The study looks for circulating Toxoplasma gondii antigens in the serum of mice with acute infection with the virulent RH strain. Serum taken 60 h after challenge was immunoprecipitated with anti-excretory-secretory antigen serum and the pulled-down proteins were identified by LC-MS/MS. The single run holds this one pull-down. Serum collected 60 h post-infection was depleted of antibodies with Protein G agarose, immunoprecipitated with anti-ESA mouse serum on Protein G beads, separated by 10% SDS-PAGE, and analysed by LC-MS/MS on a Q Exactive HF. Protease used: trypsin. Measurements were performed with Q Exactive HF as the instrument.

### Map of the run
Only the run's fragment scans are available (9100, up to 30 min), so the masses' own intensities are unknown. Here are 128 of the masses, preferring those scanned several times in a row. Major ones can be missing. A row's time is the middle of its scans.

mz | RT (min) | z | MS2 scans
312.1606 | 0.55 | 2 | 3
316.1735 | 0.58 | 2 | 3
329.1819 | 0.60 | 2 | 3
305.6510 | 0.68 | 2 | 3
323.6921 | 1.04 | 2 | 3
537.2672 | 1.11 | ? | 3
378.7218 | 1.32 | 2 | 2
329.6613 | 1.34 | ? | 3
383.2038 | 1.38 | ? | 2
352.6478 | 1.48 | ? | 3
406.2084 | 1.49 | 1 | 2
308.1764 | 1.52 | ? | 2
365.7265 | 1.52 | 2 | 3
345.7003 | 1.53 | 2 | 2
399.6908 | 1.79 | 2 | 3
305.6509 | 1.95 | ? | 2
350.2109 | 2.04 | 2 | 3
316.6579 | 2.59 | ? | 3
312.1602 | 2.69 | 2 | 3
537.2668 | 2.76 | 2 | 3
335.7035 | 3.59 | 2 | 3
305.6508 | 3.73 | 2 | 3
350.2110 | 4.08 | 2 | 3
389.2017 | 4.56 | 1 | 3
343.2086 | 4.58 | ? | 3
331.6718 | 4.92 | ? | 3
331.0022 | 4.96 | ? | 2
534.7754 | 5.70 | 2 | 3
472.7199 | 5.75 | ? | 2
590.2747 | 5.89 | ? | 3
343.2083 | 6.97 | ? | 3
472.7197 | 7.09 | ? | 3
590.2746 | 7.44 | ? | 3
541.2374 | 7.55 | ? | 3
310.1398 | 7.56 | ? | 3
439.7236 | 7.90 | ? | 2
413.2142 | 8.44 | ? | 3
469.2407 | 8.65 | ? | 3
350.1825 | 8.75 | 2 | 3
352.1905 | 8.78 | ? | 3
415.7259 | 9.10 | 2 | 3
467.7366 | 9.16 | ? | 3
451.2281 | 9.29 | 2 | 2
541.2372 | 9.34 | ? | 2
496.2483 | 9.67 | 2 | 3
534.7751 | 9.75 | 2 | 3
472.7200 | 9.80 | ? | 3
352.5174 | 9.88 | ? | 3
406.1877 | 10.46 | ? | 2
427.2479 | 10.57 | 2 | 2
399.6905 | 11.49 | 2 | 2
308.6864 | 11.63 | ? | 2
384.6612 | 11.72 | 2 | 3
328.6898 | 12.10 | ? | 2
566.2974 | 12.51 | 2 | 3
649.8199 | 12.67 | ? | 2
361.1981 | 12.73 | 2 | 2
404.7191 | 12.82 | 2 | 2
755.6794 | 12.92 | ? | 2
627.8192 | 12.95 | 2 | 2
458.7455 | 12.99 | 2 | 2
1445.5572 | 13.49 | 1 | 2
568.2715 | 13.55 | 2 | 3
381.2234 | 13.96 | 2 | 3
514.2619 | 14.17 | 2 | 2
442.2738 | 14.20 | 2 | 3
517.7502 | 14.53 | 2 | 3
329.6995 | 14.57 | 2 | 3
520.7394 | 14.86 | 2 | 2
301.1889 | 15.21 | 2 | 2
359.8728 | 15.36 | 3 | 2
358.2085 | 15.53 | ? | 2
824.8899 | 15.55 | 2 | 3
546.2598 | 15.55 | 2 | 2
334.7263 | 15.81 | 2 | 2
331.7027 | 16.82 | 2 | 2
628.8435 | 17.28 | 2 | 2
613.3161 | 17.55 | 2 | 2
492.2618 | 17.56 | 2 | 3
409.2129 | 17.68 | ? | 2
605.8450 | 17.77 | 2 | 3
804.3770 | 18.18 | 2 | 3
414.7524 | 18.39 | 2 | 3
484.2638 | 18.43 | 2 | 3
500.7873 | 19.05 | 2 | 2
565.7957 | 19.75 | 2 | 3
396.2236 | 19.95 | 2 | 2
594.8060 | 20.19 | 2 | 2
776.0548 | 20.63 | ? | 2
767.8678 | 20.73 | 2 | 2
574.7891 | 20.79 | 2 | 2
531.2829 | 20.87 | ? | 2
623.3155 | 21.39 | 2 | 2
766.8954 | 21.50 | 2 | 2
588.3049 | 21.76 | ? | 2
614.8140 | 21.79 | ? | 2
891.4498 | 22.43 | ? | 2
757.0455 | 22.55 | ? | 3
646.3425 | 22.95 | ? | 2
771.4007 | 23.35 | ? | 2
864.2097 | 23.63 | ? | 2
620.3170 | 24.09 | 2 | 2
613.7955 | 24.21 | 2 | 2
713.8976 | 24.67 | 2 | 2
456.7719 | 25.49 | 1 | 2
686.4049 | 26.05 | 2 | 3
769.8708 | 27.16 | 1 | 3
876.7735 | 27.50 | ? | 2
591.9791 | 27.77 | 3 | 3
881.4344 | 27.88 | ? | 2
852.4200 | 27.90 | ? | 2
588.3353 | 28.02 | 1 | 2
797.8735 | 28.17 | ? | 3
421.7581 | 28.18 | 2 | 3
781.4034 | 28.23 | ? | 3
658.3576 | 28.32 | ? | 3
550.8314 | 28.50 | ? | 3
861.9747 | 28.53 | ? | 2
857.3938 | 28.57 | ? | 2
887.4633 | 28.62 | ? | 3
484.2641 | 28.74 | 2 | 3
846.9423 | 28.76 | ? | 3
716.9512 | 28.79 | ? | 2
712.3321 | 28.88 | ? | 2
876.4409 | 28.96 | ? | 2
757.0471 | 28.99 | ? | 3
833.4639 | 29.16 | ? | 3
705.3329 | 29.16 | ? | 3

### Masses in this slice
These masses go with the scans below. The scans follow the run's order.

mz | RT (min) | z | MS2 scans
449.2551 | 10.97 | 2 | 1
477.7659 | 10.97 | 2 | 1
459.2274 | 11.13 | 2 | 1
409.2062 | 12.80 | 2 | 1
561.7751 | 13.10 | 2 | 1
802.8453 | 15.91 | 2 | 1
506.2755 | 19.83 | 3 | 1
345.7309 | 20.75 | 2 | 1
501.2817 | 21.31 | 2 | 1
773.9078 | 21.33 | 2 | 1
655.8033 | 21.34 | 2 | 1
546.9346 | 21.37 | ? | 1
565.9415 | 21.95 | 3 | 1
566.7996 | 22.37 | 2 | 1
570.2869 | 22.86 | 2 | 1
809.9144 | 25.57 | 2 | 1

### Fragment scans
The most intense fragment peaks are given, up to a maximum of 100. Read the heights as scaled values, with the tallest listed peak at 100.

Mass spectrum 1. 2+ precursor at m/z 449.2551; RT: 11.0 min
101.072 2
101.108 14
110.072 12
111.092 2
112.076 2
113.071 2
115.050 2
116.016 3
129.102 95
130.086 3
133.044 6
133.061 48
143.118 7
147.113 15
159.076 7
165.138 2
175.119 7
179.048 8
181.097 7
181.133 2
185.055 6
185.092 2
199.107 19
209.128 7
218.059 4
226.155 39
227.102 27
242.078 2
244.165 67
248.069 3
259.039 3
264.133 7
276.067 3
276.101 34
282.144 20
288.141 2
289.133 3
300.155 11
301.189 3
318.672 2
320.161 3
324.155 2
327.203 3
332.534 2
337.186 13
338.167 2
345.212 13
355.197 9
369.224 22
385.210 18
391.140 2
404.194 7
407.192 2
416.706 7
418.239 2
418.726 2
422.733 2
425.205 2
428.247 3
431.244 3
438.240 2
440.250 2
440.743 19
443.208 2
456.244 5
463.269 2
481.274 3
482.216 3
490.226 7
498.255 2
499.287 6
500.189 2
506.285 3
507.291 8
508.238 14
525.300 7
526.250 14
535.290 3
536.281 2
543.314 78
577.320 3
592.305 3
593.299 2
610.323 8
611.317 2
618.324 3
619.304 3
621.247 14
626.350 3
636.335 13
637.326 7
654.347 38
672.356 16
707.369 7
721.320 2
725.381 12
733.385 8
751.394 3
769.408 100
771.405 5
Assignment: KPEPTTPK
Match probability: 99%
Peaks accounted for: y7 (769.408), y1-H2O (129.102), y5 (543.314), y2 (244.165), b2 (226.155), b6 (654.347), int. PE (227.102), int. PTT-H2O (282.144), int. PT (199.107), precursor-NH3^2 (440.743), y7^2 (385.210), y6 (672.356), y1 (147.113), int. PEPTT (526.250), a1 (101.108), b3-H2O (337.186), y3 (345.212), b6-H2O (636.335), int. PTT (300.155), b3 (355.197), b7-H2O (733.385), b2-NH3 (209.128), int. PT-H2O (181.097), y5-H2O (525.300), y1-NH3 (130.086), b7 (751.394), a3 (327.203), a6 (626.350), b5-H2O (535.290), y4-H2O (428.247), int. PEP (324.155), b6-H2O^2 (318.672), int. PEPT (425.205), precursor-H2O^2 (440.250), b3-NH3 (338.167)

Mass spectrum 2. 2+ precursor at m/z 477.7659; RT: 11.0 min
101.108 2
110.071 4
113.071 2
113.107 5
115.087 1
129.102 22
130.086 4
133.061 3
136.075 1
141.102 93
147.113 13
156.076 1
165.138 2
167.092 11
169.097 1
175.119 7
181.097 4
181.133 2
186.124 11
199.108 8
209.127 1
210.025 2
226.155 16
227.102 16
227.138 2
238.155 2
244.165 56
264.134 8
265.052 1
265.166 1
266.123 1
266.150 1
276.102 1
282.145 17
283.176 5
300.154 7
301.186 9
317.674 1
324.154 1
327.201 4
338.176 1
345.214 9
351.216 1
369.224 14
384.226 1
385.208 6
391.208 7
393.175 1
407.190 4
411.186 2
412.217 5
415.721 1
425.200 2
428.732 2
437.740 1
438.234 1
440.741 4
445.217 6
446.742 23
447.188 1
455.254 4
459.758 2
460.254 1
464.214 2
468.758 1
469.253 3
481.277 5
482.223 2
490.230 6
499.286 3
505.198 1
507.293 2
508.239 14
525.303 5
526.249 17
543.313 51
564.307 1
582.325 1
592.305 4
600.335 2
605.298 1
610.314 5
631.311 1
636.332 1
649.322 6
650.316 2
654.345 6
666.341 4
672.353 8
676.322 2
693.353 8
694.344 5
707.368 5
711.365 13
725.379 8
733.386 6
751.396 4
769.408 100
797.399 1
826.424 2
Against scan 1, the neutral mass is about 57.02 Da heavier. Shared peaks include scan 1's y1, y2, y3, y5, y6, y7 and y7^2. Moved by the same mass: that scan's b2 to 283.176, b3 to 412.217, b6 to 711.365.
Assignment: (+57.02)-KPEPTTPK
Match probability: 85%
Other candidates: another sequence or form (prob. 15%)
Peaks accounted for: y7 (769.408), y2 (244.165), y5 (543.313), y1-H2O (129.102), int. PEPTT (526.249), int. PTT-H2O (282.145), y2-H2O (226.155), int. PE (227.102), b6 (711.365), y1 (147.113), b1 (186.124), y3 (345.214), b6-H2O (693.353), int. PT (199.108), y6 (672.353), int. PTT (300.154), y7^2 (385.208), y6-H2O (654.345), b2 (283.176), b3 (412.217), y5-H2O (525.303), b5 (610.314), b6-NH3 (694.344), y1-NH3 (130.086), y7-H2O (751.396), y3-H2O (327.201), int. PT-H2O (181.097), b5-H2O (592.305), precursor-NH3^2 (469.253), int. PEPT (425.200), y2-NH3 (227.138), imm(K) (101.108), precursor-H2O^2 (468.758), a3 (384.226), b2-NH3 (266.150), a5 (582.325), b2-H2O (265.166), int. PEP (324.154)

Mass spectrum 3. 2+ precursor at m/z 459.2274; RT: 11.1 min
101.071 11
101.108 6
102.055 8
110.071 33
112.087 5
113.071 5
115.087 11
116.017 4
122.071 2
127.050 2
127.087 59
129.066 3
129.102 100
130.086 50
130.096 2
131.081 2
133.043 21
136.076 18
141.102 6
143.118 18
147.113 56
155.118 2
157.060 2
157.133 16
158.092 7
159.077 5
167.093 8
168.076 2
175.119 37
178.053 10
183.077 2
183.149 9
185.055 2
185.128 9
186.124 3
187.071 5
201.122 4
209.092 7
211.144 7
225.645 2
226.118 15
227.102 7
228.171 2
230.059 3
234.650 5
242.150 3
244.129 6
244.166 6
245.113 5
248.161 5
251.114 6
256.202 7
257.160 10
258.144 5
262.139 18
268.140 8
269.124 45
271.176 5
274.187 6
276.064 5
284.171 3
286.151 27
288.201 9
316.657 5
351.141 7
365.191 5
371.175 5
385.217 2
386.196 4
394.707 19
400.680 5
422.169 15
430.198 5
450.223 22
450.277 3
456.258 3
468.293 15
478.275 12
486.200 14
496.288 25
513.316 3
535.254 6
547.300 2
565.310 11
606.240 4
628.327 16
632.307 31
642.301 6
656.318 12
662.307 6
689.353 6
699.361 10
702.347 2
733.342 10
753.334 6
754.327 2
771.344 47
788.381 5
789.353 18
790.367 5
Assignment: ERPLC(+57.02)DK
Match probability: 99%
Peaks accounted for: y1-H2O (129.102), y1 (147.113), y1-NH3 (130.086), b6 (771.344), b2-NH3 (269.124), y5 (632.307), b2 (286.151), b4 (496.288), precursor-H2O^2 (450.223), imm(C(cam)) (133.043), y6^2 (394.707), y2 (262.139), a5 (628.327), y3 (422.169), a4 (468.293), int. PLC(+57.02)D (486.200), b5 (656.318), b4-H2O (478.275), a1 (102.055), b2-H2O (268.140), y2-H2O (244.129), y4 (535.254), b6-H2O (753.334), imm(K) (101.108), y5^2 (316.657), int. PLC(+57.02) (371.175), y2-NH3 (245.113), b3-H2O (365.191), imm(R-NH3) (112.087), y6-NH3^2 (386.196)

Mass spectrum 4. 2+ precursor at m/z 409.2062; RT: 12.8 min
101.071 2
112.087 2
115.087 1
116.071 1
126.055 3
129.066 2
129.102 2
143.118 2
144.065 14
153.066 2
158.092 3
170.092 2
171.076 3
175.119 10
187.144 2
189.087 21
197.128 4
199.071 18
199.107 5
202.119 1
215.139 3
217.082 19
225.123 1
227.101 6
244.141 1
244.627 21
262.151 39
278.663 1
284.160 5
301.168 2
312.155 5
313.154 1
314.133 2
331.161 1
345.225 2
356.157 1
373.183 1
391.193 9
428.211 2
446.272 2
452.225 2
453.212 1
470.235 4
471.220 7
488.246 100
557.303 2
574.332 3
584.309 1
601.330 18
Assignment: DTLPESR
Match probability: 99%
Peaks accounted for: y4 (488.246), y2 (262.151), y4^2 (244.627), a2 (189.087), b2 (217.082), b2-H2O (199.071), y5 (601.330), y1 (175.119), y3 (391.193), y4-NH3 (471.220), int. PE (227.101), b3-H2O (312.155), int. PE-CO (199.107), y4-H2O (470.235), int. TL-H2O (197.128), y1-NH3 (158.092), int. TL (215.139), int. TL-CO (187.144), int. PES (314.133), imm(R-NH3) (112.087), y5^2 (301.168), y3-H2O (373.183), y5-NH3 (584.309), y2-H2O (244.141)

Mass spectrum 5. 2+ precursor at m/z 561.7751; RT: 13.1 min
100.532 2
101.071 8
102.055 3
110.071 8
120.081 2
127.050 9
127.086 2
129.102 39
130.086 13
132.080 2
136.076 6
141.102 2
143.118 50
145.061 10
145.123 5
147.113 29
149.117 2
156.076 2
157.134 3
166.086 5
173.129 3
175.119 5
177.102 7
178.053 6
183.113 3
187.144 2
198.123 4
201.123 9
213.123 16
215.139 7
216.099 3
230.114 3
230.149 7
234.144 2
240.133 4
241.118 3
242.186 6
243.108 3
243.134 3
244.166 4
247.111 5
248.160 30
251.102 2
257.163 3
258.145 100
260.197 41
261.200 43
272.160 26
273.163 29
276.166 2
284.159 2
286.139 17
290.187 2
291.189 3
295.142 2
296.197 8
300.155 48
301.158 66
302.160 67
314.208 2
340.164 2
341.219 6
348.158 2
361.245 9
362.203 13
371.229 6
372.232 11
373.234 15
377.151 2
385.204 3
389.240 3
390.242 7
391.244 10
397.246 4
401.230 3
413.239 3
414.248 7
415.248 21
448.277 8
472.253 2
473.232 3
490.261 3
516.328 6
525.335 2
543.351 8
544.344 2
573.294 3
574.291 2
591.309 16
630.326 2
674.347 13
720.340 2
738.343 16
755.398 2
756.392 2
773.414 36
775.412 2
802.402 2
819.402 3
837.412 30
Assignment: (+57.02)-DIVM(+15.99)TQSQK
Match probability: 50%
Other candidates: D(+57.02)IVM(+15.99)TQSQK (prob. 20%); another sequence or form (prob. 30%)
The site of the modification is ambiguous.
Fragments explained for the first candidate: a2 (258.145), y1-H2O (129.102), y7-CH4SO (773.414), y7 (837.412), y1 (147.113), b2 (286.139), y6 (738.343), y5 (591.309), y3 (362.203), y6-CH4SO (674.347), y1-NH3 (130.086), a1 (145.061), imm(Q) (101.071), b3 (385.204), y4 (490.261), y7-H2O (819.402), y4-NH3 (473.232), y5-H2O (573.294), int. M(+15.99)TQ (377.151), y4-H2O (472.253), y6-H2O (720.340), int. VM(+15.99)T (348.158)

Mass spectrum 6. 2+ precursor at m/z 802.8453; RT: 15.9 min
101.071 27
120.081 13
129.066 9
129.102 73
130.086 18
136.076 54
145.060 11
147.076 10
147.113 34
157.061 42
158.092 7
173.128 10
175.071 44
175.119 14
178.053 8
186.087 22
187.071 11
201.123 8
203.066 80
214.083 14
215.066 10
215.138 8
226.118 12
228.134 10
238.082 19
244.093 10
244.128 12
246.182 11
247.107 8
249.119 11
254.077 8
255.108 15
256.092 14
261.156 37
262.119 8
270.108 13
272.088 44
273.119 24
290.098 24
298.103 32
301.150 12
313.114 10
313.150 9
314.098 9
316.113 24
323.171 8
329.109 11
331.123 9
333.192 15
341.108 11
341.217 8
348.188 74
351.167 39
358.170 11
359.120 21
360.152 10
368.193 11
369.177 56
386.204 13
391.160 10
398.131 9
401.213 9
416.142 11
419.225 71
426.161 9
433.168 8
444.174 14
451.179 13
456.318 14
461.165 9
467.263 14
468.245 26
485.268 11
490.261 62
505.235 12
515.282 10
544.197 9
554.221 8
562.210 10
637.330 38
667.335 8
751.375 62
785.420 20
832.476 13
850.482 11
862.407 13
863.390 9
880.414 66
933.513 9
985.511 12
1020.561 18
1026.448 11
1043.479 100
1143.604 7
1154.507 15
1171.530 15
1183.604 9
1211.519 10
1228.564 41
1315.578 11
Assignment: SDSSGQYENFAASNK
Match probability: 99%
Peaks accounted for: y9 (1043.479), b2 (203.066), y3 (348.188), y1-H2O (129.102), y4 (419.225), y8 (880.414), y7 (751.375), y5 (490.261), imm(Y) (136.076), a2 (175.071), b3-H2O (272.088), y11 (1228.564), y6 (637.330), y2 (261.156), y1 (147.113), imm(Q) (101.071), b3 (290.098), int. SGQ (273.119), int. GQ (186.087), b4-H2O (359.120), y1-NH3 (130.086), int. SGQ-H2O (255.108), y10-NH3 (1154.507), y10 (1171.530), y8-H2O (862.407), imm(F) (120.081), y2-NH3 (244.128), y9-NH3 (1026.448), int. SG (145.060), b5-H2O (416.142), b6 (562.210), int. SSGQ (360.152), int. EN (244.093), int. ENF (391.160), y4-H2O (401.213), b6-H2O (544.197), y8-NH3 (863.390), int. NF (262.119), int. YENF (554.221), int. GQ-CO (158.092)

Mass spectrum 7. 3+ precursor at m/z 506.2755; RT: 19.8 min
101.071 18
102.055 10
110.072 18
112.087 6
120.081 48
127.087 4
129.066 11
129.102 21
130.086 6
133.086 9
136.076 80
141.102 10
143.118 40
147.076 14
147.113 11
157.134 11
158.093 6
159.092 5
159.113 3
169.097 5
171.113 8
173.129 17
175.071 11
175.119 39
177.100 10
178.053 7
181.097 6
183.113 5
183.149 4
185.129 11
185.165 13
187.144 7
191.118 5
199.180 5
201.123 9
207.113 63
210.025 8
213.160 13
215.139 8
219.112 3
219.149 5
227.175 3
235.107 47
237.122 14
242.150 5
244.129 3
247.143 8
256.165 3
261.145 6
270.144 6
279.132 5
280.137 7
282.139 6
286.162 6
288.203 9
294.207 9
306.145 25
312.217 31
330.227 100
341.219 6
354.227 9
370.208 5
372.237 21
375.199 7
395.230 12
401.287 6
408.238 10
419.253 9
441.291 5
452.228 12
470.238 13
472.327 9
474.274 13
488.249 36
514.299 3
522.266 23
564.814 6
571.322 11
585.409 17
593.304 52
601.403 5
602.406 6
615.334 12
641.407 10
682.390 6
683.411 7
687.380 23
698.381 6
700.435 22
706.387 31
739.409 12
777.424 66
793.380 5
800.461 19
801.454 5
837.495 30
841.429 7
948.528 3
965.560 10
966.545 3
Assignment: SSITYQHDLALLR
Match probability: 99%
Peaks accounted for: imm(Y) (136.076), y1 (175.119), y12-H2O^2 (706.387), y7 (837.495), y6 (700.435), imm(H) (110.072), imm(Q) (101.071), y5 (585.409), a2 (147.076), y8-H2O^2 (474.274), y10^2 (615.334), b2 (175.071), y8 (965.560), y4 (472.327), y2 (288.203), y7^2 (419.253), y6-NH3 (683.411), y9^2 (564.814), y1-NH3 (158.093), b3-H2O (270.144), imm(R-NH3) (112.087), y3 (401.287), y8-NH3 (948.528)

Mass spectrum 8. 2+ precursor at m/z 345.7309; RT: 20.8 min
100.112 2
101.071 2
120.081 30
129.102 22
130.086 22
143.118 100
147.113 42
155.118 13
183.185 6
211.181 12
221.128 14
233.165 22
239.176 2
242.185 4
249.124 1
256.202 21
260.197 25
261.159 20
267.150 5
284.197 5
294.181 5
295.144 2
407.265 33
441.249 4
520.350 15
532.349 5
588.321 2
Assignment: no confident match

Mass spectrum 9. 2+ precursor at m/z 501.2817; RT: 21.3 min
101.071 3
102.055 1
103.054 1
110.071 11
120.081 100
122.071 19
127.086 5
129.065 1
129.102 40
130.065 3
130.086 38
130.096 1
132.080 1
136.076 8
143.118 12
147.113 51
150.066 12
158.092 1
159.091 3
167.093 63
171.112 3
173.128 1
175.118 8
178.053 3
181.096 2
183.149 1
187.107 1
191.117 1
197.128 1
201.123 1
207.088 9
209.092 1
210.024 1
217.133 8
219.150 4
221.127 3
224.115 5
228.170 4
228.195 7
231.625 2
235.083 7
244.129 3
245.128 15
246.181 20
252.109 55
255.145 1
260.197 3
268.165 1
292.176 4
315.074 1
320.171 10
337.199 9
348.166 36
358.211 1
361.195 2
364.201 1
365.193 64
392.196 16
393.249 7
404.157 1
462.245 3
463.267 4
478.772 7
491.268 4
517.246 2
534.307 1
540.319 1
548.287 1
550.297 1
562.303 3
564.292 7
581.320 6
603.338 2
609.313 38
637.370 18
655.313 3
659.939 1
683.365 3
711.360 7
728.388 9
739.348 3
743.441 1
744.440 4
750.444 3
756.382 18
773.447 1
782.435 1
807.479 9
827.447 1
Assignment: H(+57.02)GIPFFVK
Match probability: 50%
Other candidates: (+57.02)-HGIPFFVK (prob. 40%)
The site of the modification is ambiguous.
Fragments explained for the first candidate: imm(F) (120.081), b3 (365.193), a1 (167.093), b2 (252.109), y1 (147.113), y1-H2O (129.102), b5 (609.313), y1-NH3 (130.086), y2 (246.181), y5 (637.370), b6 (756.382), int. PFF (392.196), int. PF (245.128), int. GI-CO (143.118), imm(H) (110.071), a3 (337.199), a6 (728.388), y7 (807.479), int. PF-CO (217.133), y3 (393.249), a5 (581.320), a2 (224.115), int. PFFV (491.268), y2-H2O (228.170), b4 (462.245), int. GI (171.112), b4^2 (231.625), int. IPF (358.211), int. GIP (268.165), y4 (540.319)

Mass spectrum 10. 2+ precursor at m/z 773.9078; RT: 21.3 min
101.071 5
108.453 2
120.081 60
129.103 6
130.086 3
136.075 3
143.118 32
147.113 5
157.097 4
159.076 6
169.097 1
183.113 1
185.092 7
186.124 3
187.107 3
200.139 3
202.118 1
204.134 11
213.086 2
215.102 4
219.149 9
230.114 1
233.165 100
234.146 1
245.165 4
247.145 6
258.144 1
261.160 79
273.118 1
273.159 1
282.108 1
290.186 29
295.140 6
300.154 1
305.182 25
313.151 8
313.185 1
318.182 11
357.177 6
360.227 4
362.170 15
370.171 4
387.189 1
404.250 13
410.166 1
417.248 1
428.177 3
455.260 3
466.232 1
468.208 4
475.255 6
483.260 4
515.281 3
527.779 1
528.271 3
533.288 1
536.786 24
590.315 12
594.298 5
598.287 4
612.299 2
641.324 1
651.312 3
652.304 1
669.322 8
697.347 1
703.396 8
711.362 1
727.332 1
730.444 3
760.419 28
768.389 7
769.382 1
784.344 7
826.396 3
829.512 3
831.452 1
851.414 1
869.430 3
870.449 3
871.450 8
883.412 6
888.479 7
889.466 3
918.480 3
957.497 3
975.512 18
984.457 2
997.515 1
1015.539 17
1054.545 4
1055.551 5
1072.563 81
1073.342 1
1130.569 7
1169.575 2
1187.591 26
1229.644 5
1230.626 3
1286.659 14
Assignment: LFVDPSQGLE(+57.02)VTGK
Match probability: 70%
Other candidates: another sequence or form (prob. 30%)
Peaks accounted for: a2 (233.165), y10 (1072.563), b2 (261.160), imm(F) (120.081), y7 (760.419), y11 (1187.591), y3 (305.182), y10^2 (536.786), y9 (975.512), int. FVD (362.170), y12 (1286.659), y4 (404.250), y5 (590.315), y2 (204.134), int. FV-CO (219.149), y8-NH3 (871.450), int. PSQGLE(+57.02) (669.322), y6 (703.396), int. PSQ (313.151), y8 (888.479), int. PS (185.092), b4 (475.255), int. GLE(+57.02) (357.177), y1-H2O (129.103), int. TG (159.076), int. PSQ-H2O (295.140), int. FV (247.145), y1 (147.113), imm(Q) (101.071), y11^2 (594.298), y10-H2O M+1 (1055.551), b3 (360.227), y10-H2O (1054.545), int. PS-CO (157.097), int. VD (215.102), int. PSQG (370.171), y2-NH3 (187.107), b9 (957.497), y1-NH3 (130.086), y10-NH3^2 (528.271), int. DPSQ (428.177), y2-H2O (186.124), int. DP (213.086), y11-H2O (1169.575), b6-H2O (641.324), b7-H2O (769.382), y10-H2O^2 (527.779), int. LE(+57.02) (300.154), int. E(+57.02)VT (387.189), int. SQG (273.118), int. VTG (258.144)

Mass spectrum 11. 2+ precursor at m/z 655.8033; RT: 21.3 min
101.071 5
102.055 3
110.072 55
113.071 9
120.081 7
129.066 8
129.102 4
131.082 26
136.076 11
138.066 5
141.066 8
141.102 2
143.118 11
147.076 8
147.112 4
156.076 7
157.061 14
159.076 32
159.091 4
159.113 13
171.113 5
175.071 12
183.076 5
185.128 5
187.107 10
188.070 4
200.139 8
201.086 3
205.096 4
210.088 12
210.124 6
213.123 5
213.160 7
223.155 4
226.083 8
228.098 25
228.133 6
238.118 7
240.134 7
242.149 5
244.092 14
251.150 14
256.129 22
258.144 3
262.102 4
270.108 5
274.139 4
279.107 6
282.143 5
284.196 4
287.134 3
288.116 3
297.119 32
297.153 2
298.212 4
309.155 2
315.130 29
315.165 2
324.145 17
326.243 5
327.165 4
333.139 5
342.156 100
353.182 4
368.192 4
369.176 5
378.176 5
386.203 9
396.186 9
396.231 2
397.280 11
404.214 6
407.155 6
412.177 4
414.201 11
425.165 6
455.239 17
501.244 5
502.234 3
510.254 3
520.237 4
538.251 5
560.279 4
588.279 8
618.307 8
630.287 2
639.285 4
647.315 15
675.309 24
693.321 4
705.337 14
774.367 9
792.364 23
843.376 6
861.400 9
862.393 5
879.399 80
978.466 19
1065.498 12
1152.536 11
Assignment: ASSSVSSSYLHW
Match probability: 99%
Peaks accounted for: y2 (342.156), y7 (879.399), imm(H) (110.072), b2 (159.076), b4-H2O (315.130), a2 (131.082), b3-H2O (228.098), y6 (792.364), int. SSV-H2O (256.129), y8 (978.466), y2-H2O (324.145), y3 (455.239), y5 (705.337), int. SSS-H2O (244.092), int. LH (251.150), int. SS-H2O (157.061), int. SV-CO (159.113), int. SS (175.071), y9 (1065.498), y10 (1152.536), imm(Y) (136.076), b5-H2O (414.201), int. SV (187.107), y7-H2O (861.400), y6-H2O (774.367), int. SS-CO (147.076), b2-H2O (141.066), y4 (618.307), int. SSSY (425.165), int. SYLH (501.244), b4 (333.139), y1 (205.096), int. LH-CO (223.155), int. SSS (262.102), int. SSV (274.139), imm(W) (159.091)

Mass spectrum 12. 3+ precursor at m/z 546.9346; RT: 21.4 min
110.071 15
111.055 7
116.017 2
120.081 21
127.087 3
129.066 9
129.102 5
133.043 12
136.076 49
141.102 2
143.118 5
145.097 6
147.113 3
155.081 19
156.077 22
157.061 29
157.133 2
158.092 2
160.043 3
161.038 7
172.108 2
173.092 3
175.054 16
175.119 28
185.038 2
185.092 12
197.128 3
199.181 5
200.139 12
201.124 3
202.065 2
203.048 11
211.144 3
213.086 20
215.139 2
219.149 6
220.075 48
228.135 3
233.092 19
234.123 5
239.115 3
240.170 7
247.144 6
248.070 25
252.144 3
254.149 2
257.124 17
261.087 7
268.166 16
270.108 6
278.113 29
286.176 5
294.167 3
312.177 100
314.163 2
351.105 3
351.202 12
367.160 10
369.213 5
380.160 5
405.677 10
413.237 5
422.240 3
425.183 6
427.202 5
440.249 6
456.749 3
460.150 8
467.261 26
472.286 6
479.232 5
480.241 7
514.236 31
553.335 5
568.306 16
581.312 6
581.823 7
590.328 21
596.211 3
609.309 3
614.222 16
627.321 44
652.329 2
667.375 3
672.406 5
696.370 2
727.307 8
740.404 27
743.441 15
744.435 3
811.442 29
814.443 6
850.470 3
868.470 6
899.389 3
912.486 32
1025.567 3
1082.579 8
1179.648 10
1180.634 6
Assignment: C(+57.02)SPDPGLTALLSDHR
Match probability: 99%
Peaks accounted for: y2 (312.177), a2 (220.075), y5 (627.321), y8 (912.486), y4 (514.236), y7 (811.442), y1 (175.119), y6 (740.404), b2 (248.070), y11^2 (590.328), int. PD (213.086), int. PG (155.081), int. PGL (268.166), b6 (614.222), imm(H) (110.071), a1 (133.043), int. SP (185.092), y11 (1179.648), int. PDPG (367.160), b4 (460.150), b7 (727.307), int. PDPGL (480.241), int. PGLTA (440.249), int. DPG (270.108), int. TA-CO (145.097), int. PGLT (369.213), y3 (427.202), int. LTA (286.176), int. PGLTAL (553.335), y2-H2O (294.167), y8^2 (456.749), int. TA (173.092), int. LT-H2O (197.128), b6-H2O (596.211), int. PG-CO (127.087), int. LS (201.124), b9 (899.389), y9 (1025.567), y5-H2O (609.309), y13^2 (696.370), int. LT (215.139), y5^2 (314.163), y1-NH3 (158.092)

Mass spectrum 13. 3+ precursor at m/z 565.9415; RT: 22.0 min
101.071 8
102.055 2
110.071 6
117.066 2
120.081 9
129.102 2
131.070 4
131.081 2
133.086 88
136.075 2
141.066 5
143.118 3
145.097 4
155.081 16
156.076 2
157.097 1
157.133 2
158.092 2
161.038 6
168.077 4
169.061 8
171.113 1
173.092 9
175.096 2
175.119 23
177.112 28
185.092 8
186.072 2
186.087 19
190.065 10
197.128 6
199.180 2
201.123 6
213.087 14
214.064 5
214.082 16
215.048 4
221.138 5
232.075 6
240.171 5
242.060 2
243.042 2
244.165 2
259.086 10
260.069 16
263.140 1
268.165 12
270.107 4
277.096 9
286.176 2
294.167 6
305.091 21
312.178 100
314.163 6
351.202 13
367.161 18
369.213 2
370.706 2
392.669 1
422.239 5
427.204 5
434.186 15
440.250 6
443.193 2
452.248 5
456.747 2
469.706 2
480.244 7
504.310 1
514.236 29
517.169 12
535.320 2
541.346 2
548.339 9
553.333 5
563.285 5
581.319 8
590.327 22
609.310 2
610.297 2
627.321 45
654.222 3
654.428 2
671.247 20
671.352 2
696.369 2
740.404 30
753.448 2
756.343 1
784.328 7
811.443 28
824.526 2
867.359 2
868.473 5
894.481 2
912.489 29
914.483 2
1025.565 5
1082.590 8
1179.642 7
Compared with scan 12, the neutral mass is about 57.02 Da heavier. Recurring here: that scan's y6, y7, y8, y8^2, y9, y11, y11^2 and y13^2. Shifted by that mass: scan 12's b2 to 305.091, b4 to 517.169, b6 to 671.247, b7 to 784.328.
Assignment: (+57.02)-C(+57.02)SPDPGLTALLSDHR
Match probability: 70%
Other candidates: another sequence or form (prob. 30%)
Peaks accounted for: y2 (312.178), y5 (627.321), y6 (740.404), y8 (912.489), y4 (514.236), y7 (811.443), y1 (175.119), y11^2 (590.327), b2 (305.091), b6 (671.247), int. PDPG (367.161), int. PG (155.081), int. PD (213.087), b4 (517.169), int. PGL (268.165), a1 (190.065), a2 (277.096), int. TA (173.092), y11-H2O^2 (581.319), int. SP (185.092), y10 (1082.590), y11 (1179.642), int. PDPGL (480.244), b7 (784.328), y2-H2O (294.167), imm(H) (110.071), int. LS (201.123), int. PGLTA (440.250), y5^2 (314.163), int. PGLTAL (553.333), y9 (1025.565), y3 (427.204), int. TA-CO (145.097), int. DPG (270.107), int. GL-CO (143.118), y6^2 (370.706), b8-H2O (867.359), y5-NH3 (610.297), int. LTA (286.176), int. PGLT (369.213), y13^2 (696.369), y8-H2O (894.481), y8^2 (456.747), y1-NH3 (158.092), y5-H2O (609.310), int. GL (171.113), int. SP-CO (157.097)

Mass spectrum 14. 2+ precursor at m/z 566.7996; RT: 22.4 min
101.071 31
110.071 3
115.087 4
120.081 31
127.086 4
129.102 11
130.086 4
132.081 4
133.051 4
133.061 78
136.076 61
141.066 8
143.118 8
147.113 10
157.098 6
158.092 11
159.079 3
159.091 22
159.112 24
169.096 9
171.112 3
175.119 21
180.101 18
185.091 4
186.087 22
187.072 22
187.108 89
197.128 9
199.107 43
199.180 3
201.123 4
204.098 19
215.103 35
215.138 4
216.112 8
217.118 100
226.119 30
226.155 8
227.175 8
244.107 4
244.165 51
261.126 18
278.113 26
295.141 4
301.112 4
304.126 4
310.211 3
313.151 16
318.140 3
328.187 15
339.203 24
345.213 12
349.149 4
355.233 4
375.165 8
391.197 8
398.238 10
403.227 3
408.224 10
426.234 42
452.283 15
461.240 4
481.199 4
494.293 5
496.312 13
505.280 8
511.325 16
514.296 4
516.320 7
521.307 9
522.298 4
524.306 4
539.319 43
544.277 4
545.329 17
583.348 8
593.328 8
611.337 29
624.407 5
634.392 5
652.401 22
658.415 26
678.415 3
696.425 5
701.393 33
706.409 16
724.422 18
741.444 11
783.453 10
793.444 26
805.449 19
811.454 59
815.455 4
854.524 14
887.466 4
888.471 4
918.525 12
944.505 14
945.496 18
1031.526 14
Assignment: SPQLLIYNAN
Match probability: 90%
Peaks accounted for: y1 (133.061), imm(Y) (136.076), b5 (539.319), b4 (426.234), imm(Q) (101.071), int. PQL (339.203), y2-H2O (186.087), b6 (652.401), y2-NH3 (187.072), y2 (204.098), a5 (511.325), b3 (313.151), int. PQLL (452.283), a4 (398.238), b4-H2O (408.224), b5-H2O (521.307), int. IYN (391.197), a2 (157.098), a6 (624.407), b6-H2O (634.392), b7 (815.455), int. YNA (349.149), int. QLL (355.233), b2 (185.091), b5-NH3 (522.298), b3-H2O (295.141), y3-NH3 (301.112), y4 (481.199), y3 (318.140)

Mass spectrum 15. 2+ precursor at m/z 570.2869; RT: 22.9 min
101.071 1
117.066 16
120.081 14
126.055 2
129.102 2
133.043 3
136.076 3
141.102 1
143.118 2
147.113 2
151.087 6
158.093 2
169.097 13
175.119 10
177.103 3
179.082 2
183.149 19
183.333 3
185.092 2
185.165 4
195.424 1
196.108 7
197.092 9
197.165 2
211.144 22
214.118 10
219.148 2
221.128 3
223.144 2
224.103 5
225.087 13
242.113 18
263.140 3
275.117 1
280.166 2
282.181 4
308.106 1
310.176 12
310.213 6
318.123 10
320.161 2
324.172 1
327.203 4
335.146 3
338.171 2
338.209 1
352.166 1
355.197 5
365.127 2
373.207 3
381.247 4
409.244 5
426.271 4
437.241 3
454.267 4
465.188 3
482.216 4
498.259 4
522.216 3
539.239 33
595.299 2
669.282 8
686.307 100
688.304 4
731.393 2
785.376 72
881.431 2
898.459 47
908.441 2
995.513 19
Assignment: (+57.02)-SPLVFGFC(+57.02)R
Match probability: 80%
Other candidates: another sequence or form (prob. 20%)
Peaks accounted for: y5 (686.307), y6 (785.376), y7 (898.459), y4 (539.239), int. PL (211.144), int. PL-CO (183.149), y8 (995.513), b2 (242.113), a1 (117.066), imm(F) (120.081), a2 (214.118), y1 (175.119), y2-NH3 (318.123), y5-NH3 (669.282), int. PLV (310.213), b3 (355.197), b2-H2O (224.103), y8^2 (498.259), b4 (454.267), y3 (482.216), a3 (327.203), a4 (426.271), y4-NH3 (522.216), y3-NH3 (465.188), y2 (335.146), imm(C(cam)) (133.043), y1-NH3 (158.093), y7-NH3 (881.431), int. GFC(+57.02) (365.127), int. FC(+57.02) (308.106), int. FGF (352.166)

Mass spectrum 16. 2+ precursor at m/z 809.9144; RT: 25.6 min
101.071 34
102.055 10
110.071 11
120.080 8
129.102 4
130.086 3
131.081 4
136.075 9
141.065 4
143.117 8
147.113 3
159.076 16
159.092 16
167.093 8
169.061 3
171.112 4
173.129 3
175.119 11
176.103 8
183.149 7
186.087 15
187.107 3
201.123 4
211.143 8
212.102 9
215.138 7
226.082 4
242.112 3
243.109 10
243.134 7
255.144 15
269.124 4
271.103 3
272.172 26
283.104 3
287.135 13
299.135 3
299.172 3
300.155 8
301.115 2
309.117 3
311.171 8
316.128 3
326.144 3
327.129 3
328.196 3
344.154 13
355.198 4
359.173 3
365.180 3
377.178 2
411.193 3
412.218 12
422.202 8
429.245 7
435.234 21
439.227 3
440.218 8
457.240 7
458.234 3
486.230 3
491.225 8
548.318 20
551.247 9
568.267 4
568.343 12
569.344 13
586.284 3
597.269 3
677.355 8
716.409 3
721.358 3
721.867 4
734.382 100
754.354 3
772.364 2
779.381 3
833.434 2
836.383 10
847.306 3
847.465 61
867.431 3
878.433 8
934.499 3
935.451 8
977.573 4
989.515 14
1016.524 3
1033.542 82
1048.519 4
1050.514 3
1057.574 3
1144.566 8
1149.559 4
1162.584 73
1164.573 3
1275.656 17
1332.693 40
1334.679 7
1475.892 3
Assignment: TGQGLEWIGEIYPR
Match probability: 99%
Peaks accounted for: y6 (734.382), y8 (1033.542), y9 (1162.584), y7 (847.465), y11 (1332.693), imm(Q) (101.071), y2 (272.172), y3 (435.234), y4 (548.318), imm(W) (159.092), b2 (159.076), y2-NH3 (255.144), int. GQ (186.087), b4 (344.154), b3 (287.135), y1 (175.119), int. GQG (243.109), imm(E) (102.055), imm(Y) (136.075), y5 (677.355), y9-H2O (1144.566), int. GLE (300.155), int. GL-CO (143.117), a5 (429.245), int. LE-CO (215.138), b5 (457.240), int. LE (243.134), b6-H2O (568.267), b2-H2O (141.065), b3-H2O (269.124), y12-H2O^2 (721.867), int. GL (171.112), a2 (131.081), int. EW (316.128), b5-H2O (439.227), b4-H2O (326.144), int. QGL (299.172), b6 (586.284), b7-H2O (754.354), int. GLEW (486.230), b8-H2O (867.431), y8-NH3 (1016.524), b4-NH3 (327.129), b7 (772.364)

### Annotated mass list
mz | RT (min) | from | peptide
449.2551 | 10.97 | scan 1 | KPEPTTPK
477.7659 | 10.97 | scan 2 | (+57.02)-KPEPTTPK
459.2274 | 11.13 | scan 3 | ERPLC(+57.02)DK
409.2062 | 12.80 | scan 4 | DTLPESR
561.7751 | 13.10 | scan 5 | (+57.02)-DIVM(+15.99)TQSQK (uncertain)
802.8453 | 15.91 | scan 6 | SDSSGQYENFAASNK
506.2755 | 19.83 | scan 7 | SSITYQHDLALLR
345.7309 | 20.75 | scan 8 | unassigned
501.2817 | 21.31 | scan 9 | H(+57.02)GIPFFVK (site uncertain)
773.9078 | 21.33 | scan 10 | LFVDPSQGLE(+57.02)VTGK (uncertain)
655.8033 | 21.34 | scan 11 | ASSSVSSSYLHW
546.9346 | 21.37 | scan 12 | C(+57.02)SPDPGLTALLSDHR
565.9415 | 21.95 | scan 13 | (+57.02)-C(+57.02)SPDPGLTALLSDHR (uncertain)
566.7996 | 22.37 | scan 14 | SPQLLIYNAN
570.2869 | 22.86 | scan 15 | (+57.02)-SPLVFGFC(+57.02)R (uncertain)
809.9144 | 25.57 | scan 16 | TGQGLEWIGEIYPR